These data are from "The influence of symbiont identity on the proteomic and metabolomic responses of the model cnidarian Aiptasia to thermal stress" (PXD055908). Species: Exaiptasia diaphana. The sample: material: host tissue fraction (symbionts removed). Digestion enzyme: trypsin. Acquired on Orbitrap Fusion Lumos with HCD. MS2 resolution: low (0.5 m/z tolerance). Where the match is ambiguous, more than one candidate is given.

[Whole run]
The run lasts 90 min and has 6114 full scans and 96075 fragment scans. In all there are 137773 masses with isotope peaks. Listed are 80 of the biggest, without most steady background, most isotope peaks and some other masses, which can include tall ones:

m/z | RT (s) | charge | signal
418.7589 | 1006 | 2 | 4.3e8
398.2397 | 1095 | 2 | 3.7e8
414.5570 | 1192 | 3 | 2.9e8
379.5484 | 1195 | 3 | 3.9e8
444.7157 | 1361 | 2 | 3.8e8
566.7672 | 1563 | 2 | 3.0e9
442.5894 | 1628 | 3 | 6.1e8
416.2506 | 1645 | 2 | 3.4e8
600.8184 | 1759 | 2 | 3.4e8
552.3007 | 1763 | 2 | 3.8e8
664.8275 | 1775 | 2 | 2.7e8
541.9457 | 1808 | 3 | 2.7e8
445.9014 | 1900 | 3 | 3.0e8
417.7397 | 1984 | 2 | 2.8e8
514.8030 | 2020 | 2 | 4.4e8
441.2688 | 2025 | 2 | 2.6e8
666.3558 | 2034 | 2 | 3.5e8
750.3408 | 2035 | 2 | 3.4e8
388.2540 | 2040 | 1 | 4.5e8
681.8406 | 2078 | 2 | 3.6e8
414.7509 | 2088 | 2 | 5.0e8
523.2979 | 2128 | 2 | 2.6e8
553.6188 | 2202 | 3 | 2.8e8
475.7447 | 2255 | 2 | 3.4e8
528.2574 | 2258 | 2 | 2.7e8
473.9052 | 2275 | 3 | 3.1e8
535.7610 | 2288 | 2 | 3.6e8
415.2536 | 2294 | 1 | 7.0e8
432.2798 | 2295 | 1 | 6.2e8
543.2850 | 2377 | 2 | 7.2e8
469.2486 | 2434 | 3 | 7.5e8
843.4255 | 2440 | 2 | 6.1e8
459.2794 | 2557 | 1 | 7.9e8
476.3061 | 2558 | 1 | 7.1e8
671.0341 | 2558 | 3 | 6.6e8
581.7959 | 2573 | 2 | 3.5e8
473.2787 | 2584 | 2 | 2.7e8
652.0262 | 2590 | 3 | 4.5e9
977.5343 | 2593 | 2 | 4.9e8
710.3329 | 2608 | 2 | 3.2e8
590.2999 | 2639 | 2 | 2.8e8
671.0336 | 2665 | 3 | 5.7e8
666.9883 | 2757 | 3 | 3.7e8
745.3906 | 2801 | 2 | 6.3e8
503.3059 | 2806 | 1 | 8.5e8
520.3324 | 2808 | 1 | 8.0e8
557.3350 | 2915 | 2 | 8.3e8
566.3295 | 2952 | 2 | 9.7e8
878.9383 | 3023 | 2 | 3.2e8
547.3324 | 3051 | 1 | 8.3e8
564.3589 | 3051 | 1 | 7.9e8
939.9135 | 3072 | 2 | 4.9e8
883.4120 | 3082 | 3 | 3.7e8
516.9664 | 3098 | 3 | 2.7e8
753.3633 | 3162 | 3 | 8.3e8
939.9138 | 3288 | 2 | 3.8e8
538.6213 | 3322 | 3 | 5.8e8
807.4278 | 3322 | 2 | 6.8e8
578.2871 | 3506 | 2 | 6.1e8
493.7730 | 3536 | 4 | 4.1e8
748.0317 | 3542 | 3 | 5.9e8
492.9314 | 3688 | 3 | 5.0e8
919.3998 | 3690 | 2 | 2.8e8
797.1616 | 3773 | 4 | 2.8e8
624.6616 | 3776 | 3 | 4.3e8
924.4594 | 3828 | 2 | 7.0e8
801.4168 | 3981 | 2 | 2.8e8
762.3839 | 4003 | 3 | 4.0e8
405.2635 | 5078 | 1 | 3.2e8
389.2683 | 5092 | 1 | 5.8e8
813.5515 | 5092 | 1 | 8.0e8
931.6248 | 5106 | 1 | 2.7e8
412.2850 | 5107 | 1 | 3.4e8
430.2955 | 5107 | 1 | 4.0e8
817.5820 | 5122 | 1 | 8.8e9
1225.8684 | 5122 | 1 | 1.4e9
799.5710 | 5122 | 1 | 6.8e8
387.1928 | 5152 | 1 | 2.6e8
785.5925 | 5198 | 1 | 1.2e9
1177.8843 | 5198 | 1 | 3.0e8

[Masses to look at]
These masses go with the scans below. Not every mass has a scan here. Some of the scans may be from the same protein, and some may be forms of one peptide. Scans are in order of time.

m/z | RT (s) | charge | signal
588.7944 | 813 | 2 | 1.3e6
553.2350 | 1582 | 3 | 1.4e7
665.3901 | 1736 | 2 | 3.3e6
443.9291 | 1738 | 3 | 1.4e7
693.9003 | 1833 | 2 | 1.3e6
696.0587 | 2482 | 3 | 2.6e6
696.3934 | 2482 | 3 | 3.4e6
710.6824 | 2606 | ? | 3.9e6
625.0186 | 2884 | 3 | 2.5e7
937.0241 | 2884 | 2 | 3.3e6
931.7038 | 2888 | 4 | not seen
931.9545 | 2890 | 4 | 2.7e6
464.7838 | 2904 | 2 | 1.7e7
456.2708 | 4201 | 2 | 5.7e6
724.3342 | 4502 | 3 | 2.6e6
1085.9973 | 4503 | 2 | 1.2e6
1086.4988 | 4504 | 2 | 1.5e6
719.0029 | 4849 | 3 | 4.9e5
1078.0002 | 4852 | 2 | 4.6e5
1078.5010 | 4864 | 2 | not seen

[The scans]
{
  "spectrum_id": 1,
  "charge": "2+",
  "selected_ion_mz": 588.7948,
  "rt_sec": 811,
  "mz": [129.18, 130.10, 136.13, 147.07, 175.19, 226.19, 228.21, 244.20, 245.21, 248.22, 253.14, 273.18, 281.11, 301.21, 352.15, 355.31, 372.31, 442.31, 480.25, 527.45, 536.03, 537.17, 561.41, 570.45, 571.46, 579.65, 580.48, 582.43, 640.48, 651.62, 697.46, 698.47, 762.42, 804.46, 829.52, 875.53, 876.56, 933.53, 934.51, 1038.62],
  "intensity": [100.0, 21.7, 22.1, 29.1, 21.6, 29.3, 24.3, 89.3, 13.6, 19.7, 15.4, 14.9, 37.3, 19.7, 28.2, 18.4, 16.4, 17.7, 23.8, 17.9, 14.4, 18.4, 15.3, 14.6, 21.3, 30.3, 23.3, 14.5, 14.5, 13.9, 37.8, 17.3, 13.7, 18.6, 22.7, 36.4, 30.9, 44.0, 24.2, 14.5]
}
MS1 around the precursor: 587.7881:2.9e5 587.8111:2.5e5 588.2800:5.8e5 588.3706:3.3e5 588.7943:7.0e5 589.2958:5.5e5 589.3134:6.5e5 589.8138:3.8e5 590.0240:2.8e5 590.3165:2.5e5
Peptide call: C(pyrocam)HAKGPGIEPK
Est. probability: 75%
Source protein: Calponin-homology (CH) domain-containing protein (A0A913WYH0), if the peptide is right
Marked peaks: 129.18 [y1-H2O], 244.20 [y2], 933.53 [b9], 697.46 [y7], 281.11 [b2], 579.65 [p-H2O^2], 226.19 [y2-H2O], 147.07 [y1], 352.15 [b3], 934.51 [b9 isotope], 480.25 [b4], 804.46 [b8], 537.17 [b5], 355.31 [y3-H2O], 698.47 [y7 isotope], 253.14 [a2], 640.48 [y6]

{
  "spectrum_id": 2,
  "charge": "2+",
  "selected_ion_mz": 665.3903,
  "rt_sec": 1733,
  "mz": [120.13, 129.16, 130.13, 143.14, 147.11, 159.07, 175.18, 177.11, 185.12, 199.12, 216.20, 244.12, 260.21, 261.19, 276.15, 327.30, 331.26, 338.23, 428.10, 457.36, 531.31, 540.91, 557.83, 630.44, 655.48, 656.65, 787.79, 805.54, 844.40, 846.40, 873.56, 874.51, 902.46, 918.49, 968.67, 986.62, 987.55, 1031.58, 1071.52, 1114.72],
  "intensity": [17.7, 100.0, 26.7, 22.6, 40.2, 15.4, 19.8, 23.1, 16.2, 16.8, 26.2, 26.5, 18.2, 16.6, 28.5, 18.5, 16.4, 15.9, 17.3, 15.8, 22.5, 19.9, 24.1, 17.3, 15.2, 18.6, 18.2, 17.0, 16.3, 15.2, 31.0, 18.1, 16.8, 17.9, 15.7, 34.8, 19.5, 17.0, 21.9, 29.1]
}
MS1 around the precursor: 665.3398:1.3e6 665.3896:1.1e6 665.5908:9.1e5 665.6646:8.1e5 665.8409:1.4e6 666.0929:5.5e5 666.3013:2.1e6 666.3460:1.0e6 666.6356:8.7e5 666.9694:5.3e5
Peptide call: SQKIENVSIALK
Est. probability: 99%
Source protein: Calponin-homology (CH) domain-containing protein (A0A913WYH0)
Marked peaks: 129.16 [y1-H2O], 147.11 [y1], 986.62 [y9], 873.56 [y8], 1114.72 [y10], 216.20 [b2], 557.83 [y10^2], 531.31 [y5], 987.55 [y9 isotope], 656.65 [p-H2O^2], 327.30 [b3-NH3], 260.21 [y2], 874.51 [y8 isotope], 630.44 [y6], 199.12 [b2-NH3], 331.26 [y3], 457.36 [b4]

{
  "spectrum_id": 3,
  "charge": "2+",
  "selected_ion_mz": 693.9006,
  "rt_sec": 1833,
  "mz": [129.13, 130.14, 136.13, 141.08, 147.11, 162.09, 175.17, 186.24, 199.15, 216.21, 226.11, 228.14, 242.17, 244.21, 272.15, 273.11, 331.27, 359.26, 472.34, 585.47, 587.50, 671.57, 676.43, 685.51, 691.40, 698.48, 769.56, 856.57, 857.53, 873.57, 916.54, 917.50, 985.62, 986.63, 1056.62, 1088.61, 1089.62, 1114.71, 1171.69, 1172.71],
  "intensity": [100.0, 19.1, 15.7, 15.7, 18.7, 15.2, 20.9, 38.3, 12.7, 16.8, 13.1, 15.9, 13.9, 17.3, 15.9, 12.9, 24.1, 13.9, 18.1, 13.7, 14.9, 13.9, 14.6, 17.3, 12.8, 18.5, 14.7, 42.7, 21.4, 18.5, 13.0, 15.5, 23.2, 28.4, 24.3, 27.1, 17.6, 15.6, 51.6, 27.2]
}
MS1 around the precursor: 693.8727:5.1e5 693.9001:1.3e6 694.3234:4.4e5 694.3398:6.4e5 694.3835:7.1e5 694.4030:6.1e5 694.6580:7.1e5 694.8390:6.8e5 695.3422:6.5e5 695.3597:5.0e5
Peptide call: SQK(cam)IENVSIALK
Est. probability: 30%
Could also be: (cam)-SQKIENVSIALK (30%)
Too few site-determining ions to place the modification firmly.
Source protein: Calponin-homology (CH) domain-containing protein (A0A913WYH0), if the peptide is right
Marked peaks (top candidate): 129.13 [y1-H2O], 1171.69 [y10], 856.57 [b7], 986.63 [y9], 1172.71 [y10 isotope], 1056.62 [b9], 331.27 [y3], 857.53 [b7 isotope], 147.11 [y1], 873.57 [y8], 472.34 [b8^2], 216.21 [b2], 242.17 [y2-H2O], 199.15 [b2-NH3]

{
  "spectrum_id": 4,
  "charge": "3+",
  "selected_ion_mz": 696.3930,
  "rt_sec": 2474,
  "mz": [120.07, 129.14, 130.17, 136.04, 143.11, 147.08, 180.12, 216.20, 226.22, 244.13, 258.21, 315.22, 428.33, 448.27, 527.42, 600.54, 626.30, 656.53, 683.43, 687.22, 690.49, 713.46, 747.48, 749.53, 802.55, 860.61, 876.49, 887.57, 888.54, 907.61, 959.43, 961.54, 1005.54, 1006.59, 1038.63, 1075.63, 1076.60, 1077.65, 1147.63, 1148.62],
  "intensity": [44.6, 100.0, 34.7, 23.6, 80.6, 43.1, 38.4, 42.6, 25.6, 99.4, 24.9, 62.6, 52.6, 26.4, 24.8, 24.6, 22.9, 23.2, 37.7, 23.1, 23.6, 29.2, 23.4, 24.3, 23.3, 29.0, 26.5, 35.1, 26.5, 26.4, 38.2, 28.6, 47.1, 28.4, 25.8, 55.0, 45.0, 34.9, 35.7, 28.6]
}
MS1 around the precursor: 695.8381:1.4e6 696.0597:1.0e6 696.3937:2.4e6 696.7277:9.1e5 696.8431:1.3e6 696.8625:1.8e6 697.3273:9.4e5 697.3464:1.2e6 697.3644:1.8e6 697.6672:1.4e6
Peptide call: GRLGVTVFGPGKVEQEVSVK via the M+1 peak
Est. probability: 50%
Source protein: Calponin-homology (CH) domain-containing protein (A0A913WYH0), if the peptide is right
Marked peaks: 129.14 [y1-H2O], 120.07 [imm(F)], 147.08 [y1], 683.43 [b7], 887.57 [b9], 961.54 [b19-H2O^2], 600.54 [y11^2], 802.55 [y15^2 or a8], 626.30 [b13-H2O^2 or b13-NH3^2]

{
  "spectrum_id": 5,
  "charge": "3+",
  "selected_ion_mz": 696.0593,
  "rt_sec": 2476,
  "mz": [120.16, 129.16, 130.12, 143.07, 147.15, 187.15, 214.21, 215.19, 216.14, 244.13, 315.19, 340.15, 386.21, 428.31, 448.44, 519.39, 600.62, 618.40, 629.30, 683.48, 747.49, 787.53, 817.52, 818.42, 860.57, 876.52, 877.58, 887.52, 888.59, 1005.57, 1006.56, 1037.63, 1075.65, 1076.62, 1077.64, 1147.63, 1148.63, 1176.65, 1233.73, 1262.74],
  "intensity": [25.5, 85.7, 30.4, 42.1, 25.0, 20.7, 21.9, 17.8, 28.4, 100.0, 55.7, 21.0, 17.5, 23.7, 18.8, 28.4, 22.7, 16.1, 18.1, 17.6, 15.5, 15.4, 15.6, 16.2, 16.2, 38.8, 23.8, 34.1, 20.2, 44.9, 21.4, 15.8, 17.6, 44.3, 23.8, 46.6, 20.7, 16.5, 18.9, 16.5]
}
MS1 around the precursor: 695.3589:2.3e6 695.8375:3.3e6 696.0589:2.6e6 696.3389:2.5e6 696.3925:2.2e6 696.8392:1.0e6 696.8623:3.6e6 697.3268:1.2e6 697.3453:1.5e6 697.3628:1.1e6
Peptide call: GRLGVTVFGPGKVEQEVSVK
Est. probability: 90%
Source protein: Calponin-homology (CH) domain-containing protein (A0A913WYH0)
Marked peaks: 129.16 [y1-H2O], 315.19 [y3-H2O], 887.52 [b9], 120.16 [imm(F)], 147.15 [y1], 600.62 [y11^2], 214.21 [b2], 888.59 [b9 isotope], 629.30 [y12^2], 683.48 [b7], 818.42 [y7]

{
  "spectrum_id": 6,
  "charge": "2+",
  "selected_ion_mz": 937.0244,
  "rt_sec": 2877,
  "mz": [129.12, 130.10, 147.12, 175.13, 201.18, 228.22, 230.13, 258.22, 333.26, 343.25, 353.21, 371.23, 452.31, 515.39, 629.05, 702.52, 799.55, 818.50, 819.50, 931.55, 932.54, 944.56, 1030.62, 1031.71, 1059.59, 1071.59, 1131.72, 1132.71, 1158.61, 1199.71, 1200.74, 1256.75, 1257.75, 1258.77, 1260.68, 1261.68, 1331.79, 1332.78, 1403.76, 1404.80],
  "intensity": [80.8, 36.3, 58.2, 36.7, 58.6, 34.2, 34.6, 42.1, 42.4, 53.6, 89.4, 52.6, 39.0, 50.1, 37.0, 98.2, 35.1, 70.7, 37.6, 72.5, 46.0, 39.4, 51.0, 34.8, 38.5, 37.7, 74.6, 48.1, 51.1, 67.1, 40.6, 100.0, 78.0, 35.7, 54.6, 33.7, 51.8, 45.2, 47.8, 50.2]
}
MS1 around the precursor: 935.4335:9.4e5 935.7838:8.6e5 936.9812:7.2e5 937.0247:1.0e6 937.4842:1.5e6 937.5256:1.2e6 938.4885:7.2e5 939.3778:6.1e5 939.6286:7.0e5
Relative to scan 5, the neutral mass is about 213.12 Da lighter. The peaks in common include that scan's y1, y7 and y12^2.
Peptide call: LGVTVFGPGKVEQEVSVK
Est. probability: 90%
Source protein: Calponin-homology (CH) domain-containing protein (A0A913WYH0)
Marked peaks: 1256.75 [y12], 702.52 [y13^2], 353.21 [b4-H2O], 129.12 [y1-H2O], 1257.75 [y12 isotope], 818.50 [y7], 1199.71 [y11], 147.12 [y1], 343.25 [a4], 371.23 [b4], 1404.80 [y13 isotope], 1403.76 [y13], 333.26 [y3], 1200.74 [y11 isotope], 452.31 [b5-H2O], 819.50 [y7 isotope], 629.05 [y12^2], 228.22 [y2-H2O]

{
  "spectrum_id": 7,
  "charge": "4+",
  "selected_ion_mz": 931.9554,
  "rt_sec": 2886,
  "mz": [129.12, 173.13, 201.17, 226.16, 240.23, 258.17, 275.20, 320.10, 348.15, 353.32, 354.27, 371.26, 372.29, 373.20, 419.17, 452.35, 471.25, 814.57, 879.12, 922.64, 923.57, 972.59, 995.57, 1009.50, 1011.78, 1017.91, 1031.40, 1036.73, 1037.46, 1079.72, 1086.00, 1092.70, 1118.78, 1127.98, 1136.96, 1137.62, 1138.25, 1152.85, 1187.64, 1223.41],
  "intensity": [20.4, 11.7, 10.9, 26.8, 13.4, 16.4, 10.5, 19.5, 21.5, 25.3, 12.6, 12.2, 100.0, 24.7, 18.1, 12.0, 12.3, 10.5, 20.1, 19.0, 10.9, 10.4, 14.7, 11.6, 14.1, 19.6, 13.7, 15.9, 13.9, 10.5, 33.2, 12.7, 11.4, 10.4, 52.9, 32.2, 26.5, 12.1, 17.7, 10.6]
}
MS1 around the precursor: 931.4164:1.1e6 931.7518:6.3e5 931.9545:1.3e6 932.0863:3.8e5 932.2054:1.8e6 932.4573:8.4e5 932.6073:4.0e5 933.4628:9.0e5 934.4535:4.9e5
Peptide call: LGVTVFGPGKVEQEVSVKDNDDHTYSC(cam)QYVPQK via the M+1 peak
Est. probability: 90%
Source protein: Calponin-homology (CH) domain-containing protein (A0A913WYH0)
Marked peaks: 372.29 [y3], 1086.00 [y28^3], 353.32 [b4-H2O], 373.20 [y3 isotope], 129.12 [y1-H2O], 922.64 [y7], 258.17 [y2-NH3], 1036.73 [y27^3], 1092.70 [y18^2], 471.25 [y4], 371.26 [b4], 452.35 [b5-H2O], 1009.50 [y8], 1118.78 [y29^3], 923.57 [y7 isotope], 814.57 [b16^2], 275.20 [y2]

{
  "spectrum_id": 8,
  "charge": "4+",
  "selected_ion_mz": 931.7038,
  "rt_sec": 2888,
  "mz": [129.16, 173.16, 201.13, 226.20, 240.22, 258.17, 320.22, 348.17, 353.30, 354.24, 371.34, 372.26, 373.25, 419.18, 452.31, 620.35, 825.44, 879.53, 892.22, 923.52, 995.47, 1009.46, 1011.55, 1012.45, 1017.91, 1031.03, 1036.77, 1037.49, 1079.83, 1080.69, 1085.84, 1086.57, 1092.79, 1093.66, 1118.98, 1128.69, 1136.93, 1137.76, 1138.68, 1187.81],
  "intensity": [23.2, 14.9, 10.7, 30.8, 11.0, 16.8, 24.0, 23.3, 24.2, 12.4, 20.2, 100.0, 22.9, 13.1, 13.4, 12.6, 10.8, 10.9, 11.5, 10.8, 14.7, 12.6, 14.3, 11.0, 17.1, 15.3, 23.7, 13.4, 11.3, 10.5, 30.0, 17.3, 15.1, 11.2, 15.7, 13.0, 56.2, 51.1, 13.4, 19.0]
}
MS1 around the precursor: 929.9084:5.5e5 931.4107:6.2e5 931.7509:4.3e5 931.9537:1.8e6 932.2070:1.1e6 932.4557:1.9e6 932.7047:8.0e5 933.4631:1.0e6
Peptide call: LGVTVFGPGKVEQEVSVKDNDDHTYSC(cam)QYVPQK
Est. probability: 90%
Source protein: Calponin-homology (CH) domain-containing protein (A0A913WYH0)
Marked peaks: 372.26 [y3], 353.30 [b4-H2O], 1036.77 [y27^3], 373.25 [y3 isotope], 371.34 [b4], 258.17 [y2-NH3], 1092.79 [y18^2], 1037.49 [b11-H2O], 452.31 [b5-H2O], 1009.46 [y8], 923.52 [y23^3]

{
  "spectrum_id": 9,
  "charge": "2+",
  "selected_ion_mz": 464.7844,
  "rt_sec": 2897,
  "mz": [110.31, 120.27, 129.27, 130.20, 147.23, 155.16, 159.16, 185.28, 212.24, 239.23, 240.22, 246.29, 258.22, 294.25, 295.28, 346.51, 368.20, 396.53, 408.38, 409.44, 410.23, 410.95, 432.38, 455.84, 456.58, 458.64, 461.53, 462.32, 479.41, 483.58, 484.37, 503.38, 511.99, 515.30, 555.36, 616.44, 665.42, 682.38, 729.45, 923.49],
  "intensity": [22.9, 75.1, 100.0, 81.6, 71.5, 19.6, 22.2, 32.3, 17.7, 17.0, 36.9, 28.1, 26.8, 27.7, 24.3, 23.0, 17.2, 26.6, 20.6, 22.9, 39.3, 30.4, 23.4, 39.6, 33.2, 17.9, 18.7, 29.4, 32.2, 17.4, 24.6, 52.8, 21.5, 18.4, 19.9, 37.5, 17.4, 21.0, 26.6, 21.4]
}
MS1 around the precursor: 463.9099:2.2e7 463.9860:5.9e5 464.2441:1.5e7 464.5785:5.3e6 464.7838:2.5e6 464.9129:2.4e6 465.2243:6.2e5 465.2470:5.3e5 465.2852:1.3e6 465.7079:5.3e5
Peptide call: QALLAWVK
Est. probability: 99%
Source protein: Calponin-homology (CH) domain-containing protein (A0A913WYH0)
Marked peaks: 129.27 [y1-H2O], 147.23 [y1], 503.38 [y4], 455.84 [p-H2O^2], 616.44 [y5], 479.41 [b5-H2O], 246.29 [y2], 729.45 [y6], 432.38 [y3], 159.16 [imm(W)], 408.38 [b4-H2O], 665.42 [b6-H2O]

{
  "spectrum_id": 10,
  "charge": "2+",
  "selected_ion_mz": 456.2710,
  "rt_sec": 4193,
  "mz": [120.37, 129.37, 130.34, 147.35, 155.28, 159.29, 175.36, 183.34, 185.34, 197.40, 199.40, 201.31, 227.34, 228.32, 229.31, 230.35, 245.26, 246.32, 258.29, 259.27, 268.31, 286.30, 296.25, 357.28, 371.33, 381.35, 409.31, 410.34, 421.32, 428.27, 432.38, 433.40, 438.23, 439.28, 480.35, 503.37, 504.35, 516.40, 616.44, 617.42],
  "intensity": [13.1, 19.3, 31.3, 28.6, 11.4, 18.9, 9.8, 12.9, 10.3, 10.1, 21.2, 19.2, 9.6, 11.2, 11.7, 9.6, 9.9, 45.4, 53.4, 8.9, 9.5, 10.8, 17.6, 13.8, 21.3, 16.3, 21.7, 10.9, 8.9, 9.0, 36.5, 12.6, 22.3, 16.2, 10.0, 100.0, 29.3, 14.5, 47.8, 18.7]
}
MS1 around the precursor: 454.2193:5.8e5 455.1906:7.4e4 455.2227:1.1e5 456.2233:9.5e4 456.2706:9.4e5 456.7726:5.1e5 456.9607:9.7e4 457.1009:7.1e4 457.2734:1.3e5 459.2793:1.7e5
Relative to scan 9, the neutral mass is about 17.03 Da lighter. Shared peaks include scan 9's y2, y3, y4 and y5.
Peptide call: (pyro)-QALLAWVK
Est. probability: 99%
Source protein: Calponin-homology (CH) domain-containing protein (A0A913WYH0)
Marked peaks: 503.37 [y4], 616.44 [y5], 246.32 [y2], 432.38 [y3], 504.35 [y4 isotope], 409.31 [b4], 159.29 [imm(W)], 617.42 [y5 isotope], 296.25 [b3], 433.40 [y3 isotope], 480.35 [b5], 268.31 [a3]

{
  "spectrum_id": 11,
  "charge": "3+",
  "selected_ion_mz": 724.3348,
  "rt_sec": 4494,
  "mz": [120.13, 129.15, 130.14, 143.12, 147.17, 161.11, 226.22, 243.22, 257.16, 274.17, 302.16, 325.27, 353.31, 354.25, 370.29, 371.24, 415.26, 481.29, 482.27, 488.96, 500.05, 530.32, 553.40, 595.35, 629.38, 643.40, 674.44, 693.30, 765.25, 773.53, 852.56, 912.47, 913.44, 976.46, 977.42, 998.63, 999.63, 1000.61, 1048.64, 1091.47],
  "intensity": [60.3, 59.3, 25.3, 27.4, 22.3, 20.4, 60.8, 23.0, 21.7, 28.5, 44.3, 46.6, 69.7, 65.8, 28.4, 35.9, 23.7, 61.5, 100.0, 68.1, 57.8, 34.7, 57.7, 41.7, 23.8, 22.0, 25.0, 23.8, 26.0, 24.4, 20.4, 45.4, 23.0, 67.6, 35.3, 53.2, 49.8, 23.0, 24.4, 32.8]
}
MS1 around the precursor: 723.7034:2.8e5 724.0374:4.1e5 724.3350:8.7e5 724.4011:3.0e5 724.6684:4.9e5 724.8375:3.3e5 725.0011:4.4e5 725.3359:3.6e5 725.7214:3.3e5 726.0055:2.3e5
Peptide call: DWLDIPQVLDPADM(ox)C(cam)NPR
Est. probability: 90%
Source protein: Calponin-homology (CH) domain-containing protein (A0A913WYH0)
Marked peaks: 488.96 [y8^2], 976.46 [y8], 302.16 [b2], 977.42 [y8 isotope], 530.32 [b4], 1091.47 [y9], 274.17 [a2], 765.25 [y13^2], 693.30 [y5], 415.26 [b3], 643.40 [b5]

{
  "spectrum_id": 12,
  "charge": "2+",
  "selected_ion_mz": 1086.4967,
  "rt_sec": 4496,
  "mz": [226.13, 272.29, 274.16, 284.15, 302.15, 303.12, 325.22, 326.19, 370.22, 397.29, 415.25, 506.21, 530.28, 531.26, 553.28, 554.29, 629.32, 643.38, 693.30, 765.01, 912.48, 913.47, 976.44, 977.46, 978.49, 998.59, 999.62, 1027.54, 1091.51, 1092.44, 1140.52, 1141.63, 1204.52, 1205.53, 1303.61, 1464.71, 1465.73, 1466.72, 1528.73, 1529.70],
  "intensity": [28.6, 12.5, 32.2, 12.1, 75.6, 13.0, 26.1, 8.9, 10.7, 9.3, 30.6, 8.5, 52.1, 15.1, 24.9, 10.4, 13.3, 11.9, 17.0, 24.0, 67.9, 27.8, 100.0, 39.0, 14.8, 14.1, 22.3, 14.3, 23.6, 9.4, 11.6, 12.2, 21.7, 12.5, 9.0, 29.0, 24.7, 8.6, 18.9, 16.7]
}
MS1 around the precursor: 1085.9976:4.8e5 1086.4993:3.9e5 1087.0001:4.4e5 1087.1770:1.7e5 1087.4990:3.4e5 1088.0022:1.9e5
Peptide call: DWLDIPQVLDPADM(ox)C(cam)NPR via the M+1 peak
Est. probability: 99%
Source protein: Calponin-homology (CH) domain-containing protein (A0A913WYH0)
Marked peaks: 976.44 [y8], 302.15 [b2], 530.28 [b4], 977.46 [y8 isotope], 274.16 [a2], 415.25 [b3], 765.01 [y13^2], 1091.51 [y9], 1204.52 [y10], 1528.73 [y13], 693.30 [y5], 1529.70 [y13 isotope], 531.26 [b4 isotope], 272.29 [y2], 1205.53 [y10 isotope], 284.15 [b2-H2O], 643.38 [b5], 1092.44 [y9 isotope], 397.29 [b3-H2O], 1303.61 [y11]

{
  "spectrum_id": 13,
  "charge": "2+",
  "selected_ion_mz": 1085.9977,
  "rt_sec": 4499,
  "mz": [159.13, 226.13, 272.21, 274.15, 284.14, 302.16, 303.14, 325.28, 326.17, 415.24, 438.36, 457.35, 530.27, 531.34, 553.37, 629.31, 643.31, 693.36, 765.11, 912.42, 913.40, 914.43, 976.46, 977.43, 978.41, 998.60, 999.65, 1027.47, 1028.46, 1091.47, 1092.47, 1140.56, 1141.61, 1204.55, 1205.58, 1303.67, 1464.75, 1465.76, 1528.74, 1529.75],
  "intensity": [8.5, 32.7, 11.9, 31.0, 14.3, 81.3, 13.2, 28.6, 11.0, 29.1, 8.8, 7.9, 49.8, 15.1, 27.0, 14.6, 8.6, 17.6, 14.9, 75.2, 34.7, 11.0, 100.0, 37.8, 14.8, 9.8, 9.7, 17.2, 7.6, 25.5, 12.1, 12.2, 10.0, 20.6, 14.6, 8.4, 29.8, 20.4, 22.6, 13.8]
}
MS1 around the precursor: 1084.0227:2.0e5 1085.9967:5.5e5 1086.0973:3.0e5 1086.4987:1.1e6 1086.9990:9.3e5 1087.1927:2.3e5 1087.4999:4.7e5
Same neutral mass as scan 11, at another charge and at about the same time. Shared peaks include scan 11's b2, b3, b4, b5, y5, y8, y9 and y13^2.
Peptide call: DWLDIPQVLDPADM(ox)C(cam)NPR
Est. probability: 99%
Source protein: Calponin-homology (CH) domain-containing protein (A0A913WYH0)
Marked peaks: 976.46 [y8], 302.16 [b2], 530.27 [b4], 977.43 [y8 isotope], 274.15 [a2], 415.24 [b3], 1091.47 [y9], 1528.74 [y13], 1204.55 [y10], 693.36 [y5], 531.34 [b4 isotope], 765.11 [y13^2], 1205.58 [y10 isotope], 284.14 [b2-H2O], 1529.75 [y13 isotope], 1092.47 [y9 isotope], 272.21 [y2], 643.31 [b5], 159.13 [imm(W)], 1303.67 [y11]

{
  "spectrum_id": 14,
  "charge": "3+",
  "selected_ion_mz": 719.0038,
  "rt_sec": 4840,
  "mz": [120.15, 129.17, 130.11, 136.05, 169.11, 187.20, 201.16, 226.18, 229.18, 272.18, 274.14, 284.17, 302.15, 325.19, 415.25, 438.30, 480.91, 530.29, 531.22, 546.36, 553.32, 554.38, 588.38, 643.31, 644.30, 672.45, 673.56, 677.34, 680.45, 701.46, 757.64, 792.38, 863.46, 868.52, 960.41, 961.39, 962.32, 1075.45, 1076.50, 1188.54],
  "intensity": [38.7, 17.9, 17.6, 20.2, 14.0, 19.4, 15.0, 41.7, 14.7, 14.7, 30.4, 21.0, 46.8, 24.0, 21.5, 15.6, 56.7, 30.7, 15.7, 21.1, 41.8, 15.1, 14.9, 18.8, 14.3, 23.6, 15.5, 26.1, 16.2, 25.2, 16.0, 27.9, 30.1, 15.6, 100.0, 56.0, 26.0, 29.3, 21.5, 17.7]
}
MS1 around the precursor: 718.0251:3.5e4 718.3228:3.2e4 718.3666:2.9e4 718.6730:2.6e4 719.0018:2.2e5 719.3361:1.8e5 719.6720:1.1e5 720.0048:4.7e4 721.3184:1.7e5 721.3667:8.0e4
Compared with scan 13, this peptide measures about 15.99 Da lighter. Shared peaks include that scan's b2, b3, b4, b5 and y2. Shifted by that mass: that scan's y5 to 677.34, y8 to 960.41, y9 to 1075.45, y10 to 1188.54.
Peptide call: DWLDIPQVLDPADMC(cam)NPR
Est. probability: 99%
Source protein: Calponin-homology (CH) domain-containing protein (A0A913WYH0)
Marked peaks: 960.41 [y8], 480.91 [y8^2], 961.39 [y8 isotope], 302.15 [b2], 530.29 [b4], 274.14 [a2], 863.46 [y7], 1075.45 [y9], 792.38 [y6], 677.34 [y5], 1076.50 [y9 isotope], 415.25 [b3], 546.36 [y4], 284.17 [b2-H2O], 643.31 [b5], 1188.54 [y10], 868.52 [b7], 272.18 [y2]

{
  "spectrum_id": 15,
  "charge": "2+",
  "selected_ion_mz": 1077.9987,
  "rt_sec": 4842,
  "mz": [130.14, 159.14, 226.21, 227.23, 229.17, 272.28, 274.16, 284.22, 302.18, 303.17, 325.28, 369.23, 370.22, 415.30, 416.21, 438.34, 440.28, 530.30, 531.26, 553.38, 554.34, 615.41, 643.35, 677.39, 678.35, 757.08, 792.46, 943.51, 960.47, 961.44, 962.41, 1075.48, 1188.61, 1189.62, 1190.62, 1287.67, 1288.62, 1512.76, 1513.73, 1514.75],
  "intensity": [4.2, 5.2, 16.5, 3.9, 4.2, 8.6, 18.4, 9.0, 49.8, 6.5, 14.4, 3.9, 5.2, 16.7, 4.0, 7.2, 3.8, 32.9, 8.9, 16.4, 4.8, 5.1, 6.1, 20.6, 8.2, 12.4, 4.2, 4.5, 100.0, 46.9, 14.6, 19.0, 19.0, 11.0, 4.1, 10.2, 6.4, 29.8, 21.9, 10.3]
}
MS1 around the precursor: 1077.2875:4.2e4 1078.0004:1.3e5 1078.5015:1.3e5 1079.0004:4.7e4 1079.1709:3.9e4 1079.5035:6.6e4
Same neutral mass as scan 14, at another charge and at about the same time. Recurring here: scan 14's b4, b5, y2, y5, y6, y8, y9 and y10.
Peptide call: DWLDIPQVLDPADMC(cam)NPR
Est. probability: 99%
Source protein: Calponin-homology (CH) domain-containing protein (A0A913WYH0)
Marked peaks: 960.47 [y8], 302.18 [b2], 961.44 [y8 isotope], 530.30 [b4], 1512.76 [y13], 1513.73 [y13 isotope], 677.39 [y5], 1075.48 [y9], 1188.61 [y10], 274.16 [a2], 415.30 [b3], 757.08 [y13^2], 1189.62 [y10 isotope], 1287.67 [y11], 284.22 [b2-H2O], 531.26 [b4 isotope], 272.28 [y2], 678.35 [y5 isotope], 1288.62 [y11 isotope], 643.35 [b5], 159.14 [imm(W)], 615.41 [a5], 943.51 [y8-NH3], 792.46 [y6], 416.21 [b3 isotope], 369.23 [y3-NH3]

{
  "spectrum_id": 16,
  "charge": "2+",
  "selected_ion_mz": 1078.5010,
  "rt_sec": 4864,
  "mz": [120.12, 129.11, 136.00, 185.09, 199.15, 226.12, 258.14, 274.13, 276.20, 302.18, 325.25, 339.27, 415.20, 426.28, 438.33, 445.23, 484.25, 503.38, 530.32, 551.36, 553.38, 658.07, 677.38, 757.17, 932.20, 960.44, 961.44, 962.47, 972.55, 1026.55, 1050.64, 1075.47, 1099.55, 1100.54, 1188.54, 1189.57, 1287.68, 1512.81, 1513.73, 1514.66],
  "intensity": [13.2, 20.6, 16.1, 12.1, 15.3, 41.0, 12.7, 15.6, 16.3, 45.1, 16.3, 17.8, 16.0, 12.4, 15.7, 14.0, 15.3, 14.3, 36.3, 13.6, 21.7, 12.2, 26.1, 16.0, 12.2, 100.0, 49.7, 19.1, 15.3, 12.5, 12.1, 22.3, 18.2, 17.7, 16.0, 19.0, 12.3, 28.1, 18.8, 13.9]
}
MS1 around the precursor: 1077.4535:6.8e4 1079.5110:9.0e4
Peptide call: DWLDIPQVLDPADMC(cam)NPR via the M+1 peak
Est. probability: 99%
Source protein: Calponin-homology (CH) domain-containing protein (A0A913WYH0)
Marked peaks: 960.44 [y8], 961.44 [y8 isotope], 302.18 [b2], 530.32 [b4], 1512.81 [y13], 677.38 [y5], 1075.47 [y9], 1513.73 [y13 isotope], 1188.54 [y10], 757.17 [y13^2], 415.20 [b3], 274.13 [a2], 1287.68 [y11]

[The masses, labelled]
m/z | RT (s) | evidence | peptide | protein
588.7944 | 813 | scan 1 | C(pyrocam)HAKGPGIEPK (uncertain) | Calponin-homology (CH) domain-containing protein (A0A913WYH0), if the peptide is right
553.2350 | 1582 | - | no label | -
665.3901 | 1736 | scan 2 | SQKIENVSIALK | Calponin-homology (CH) domain-containing protein (A0A913WYH0)
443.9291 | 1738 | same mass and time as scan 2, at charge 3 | SQKIENVSIALK | Calponin-homology (CH) domain-containing protein (A0A913WYH0)
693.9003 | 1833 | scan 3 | SQK(cam)IENVSIALK (only a guess) | Calponin-homology (CH) domain-containing protein (A0A913WYH0), if the peptide is right
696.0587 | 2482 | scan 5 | GRLGVTVFGPGKVEQEVSVK | Calponin-homology (CH) domain-containing protein (A0A913WYH0)
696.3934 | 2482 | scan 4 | GRLGVTVFGPGKVEQEVSVK via the M+1 peak (uncertain) | Calponin-homology (CH) domain-containing protein (A0A913WYH0), if the peptide is right
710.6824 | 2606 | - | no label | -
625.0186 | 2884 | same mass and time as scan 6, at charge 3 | LGVTVFGPGKVEQEVSVK | Calponin-homology (CH) domain-containing protein (A0A913WYH0)
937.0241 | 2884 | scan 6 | LGVTVFGPGKVEQEVSVK | Calponin-homology (CH) domain-containing protein (A0A913WYH0)
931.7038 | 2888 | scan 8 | LGVTVFGPGKVEQEVSVKDNDDHTYSC(cam)QYVPQK | Calponin-homology (CH) domain-containing protein (A0A913WYH0)
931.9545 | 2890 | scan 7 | LGVTVFGPGKVEQEVSVKDNDDHTYSC(cam)QYVPQK via the M+1 peak | Calponin-homology (CH) domain-containing protein (A0A913WYH0)
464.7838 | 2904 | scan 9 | QALLAWVK | Calponin-homology (CH) domain-containing protein (A0A913WYH0)
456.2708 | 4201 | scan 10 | (pyro)-QALLAWVK | Calponin-homology (CH) domain-containing protein (A0A913WYH0)
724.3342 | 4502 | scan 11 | DWLDIPQVLDPADM(ox)C(cam)NPR | Calponin-homology (CH) domain-containing protein (A0A913WYH0)
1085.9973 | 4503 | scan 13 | DWLDIPQVLDPADM(ox)C(cam)NPR | Calponin-homology (CH) domain-containing protein (A0A913WYH0)
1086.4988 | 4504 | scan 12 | DWLDIPQVLDPADM(ox)C(cam)NPR via the M+1 peak | Calponin-homology (CH) domain-containing protein (A0A913WYH0)
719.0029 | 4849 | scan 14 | DWLDIPQVLDPADMC(cam)NPR | Calponin-homology (CH) domain-containing protein (A0A913WYH0)
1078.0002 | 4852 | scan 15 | DWLDIPQVLDPADMC(cam)NPR | Calponin-homology (CH) domain-containing protein (A0A913WYH0)
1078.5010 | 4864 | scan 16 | DWLDIPQVLDPADMC(cam)NPR via the M+1 peak | Calponin-homology (CH) domain-containing protein (A0A913WYH0)

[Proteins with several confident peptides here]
- Scans 2, 5, 6, 7, 8, 9, 10, 11, 12, 13, 14, 15 and 16: 6 peptides of Calponin-homology (CH) domain-containing protein (A0A913WYH0). These scans cover residues 390-401, 461-468, 526-543 and 607-641 of its 3233 residues. Scans 1, 3 and 4 may belong here too.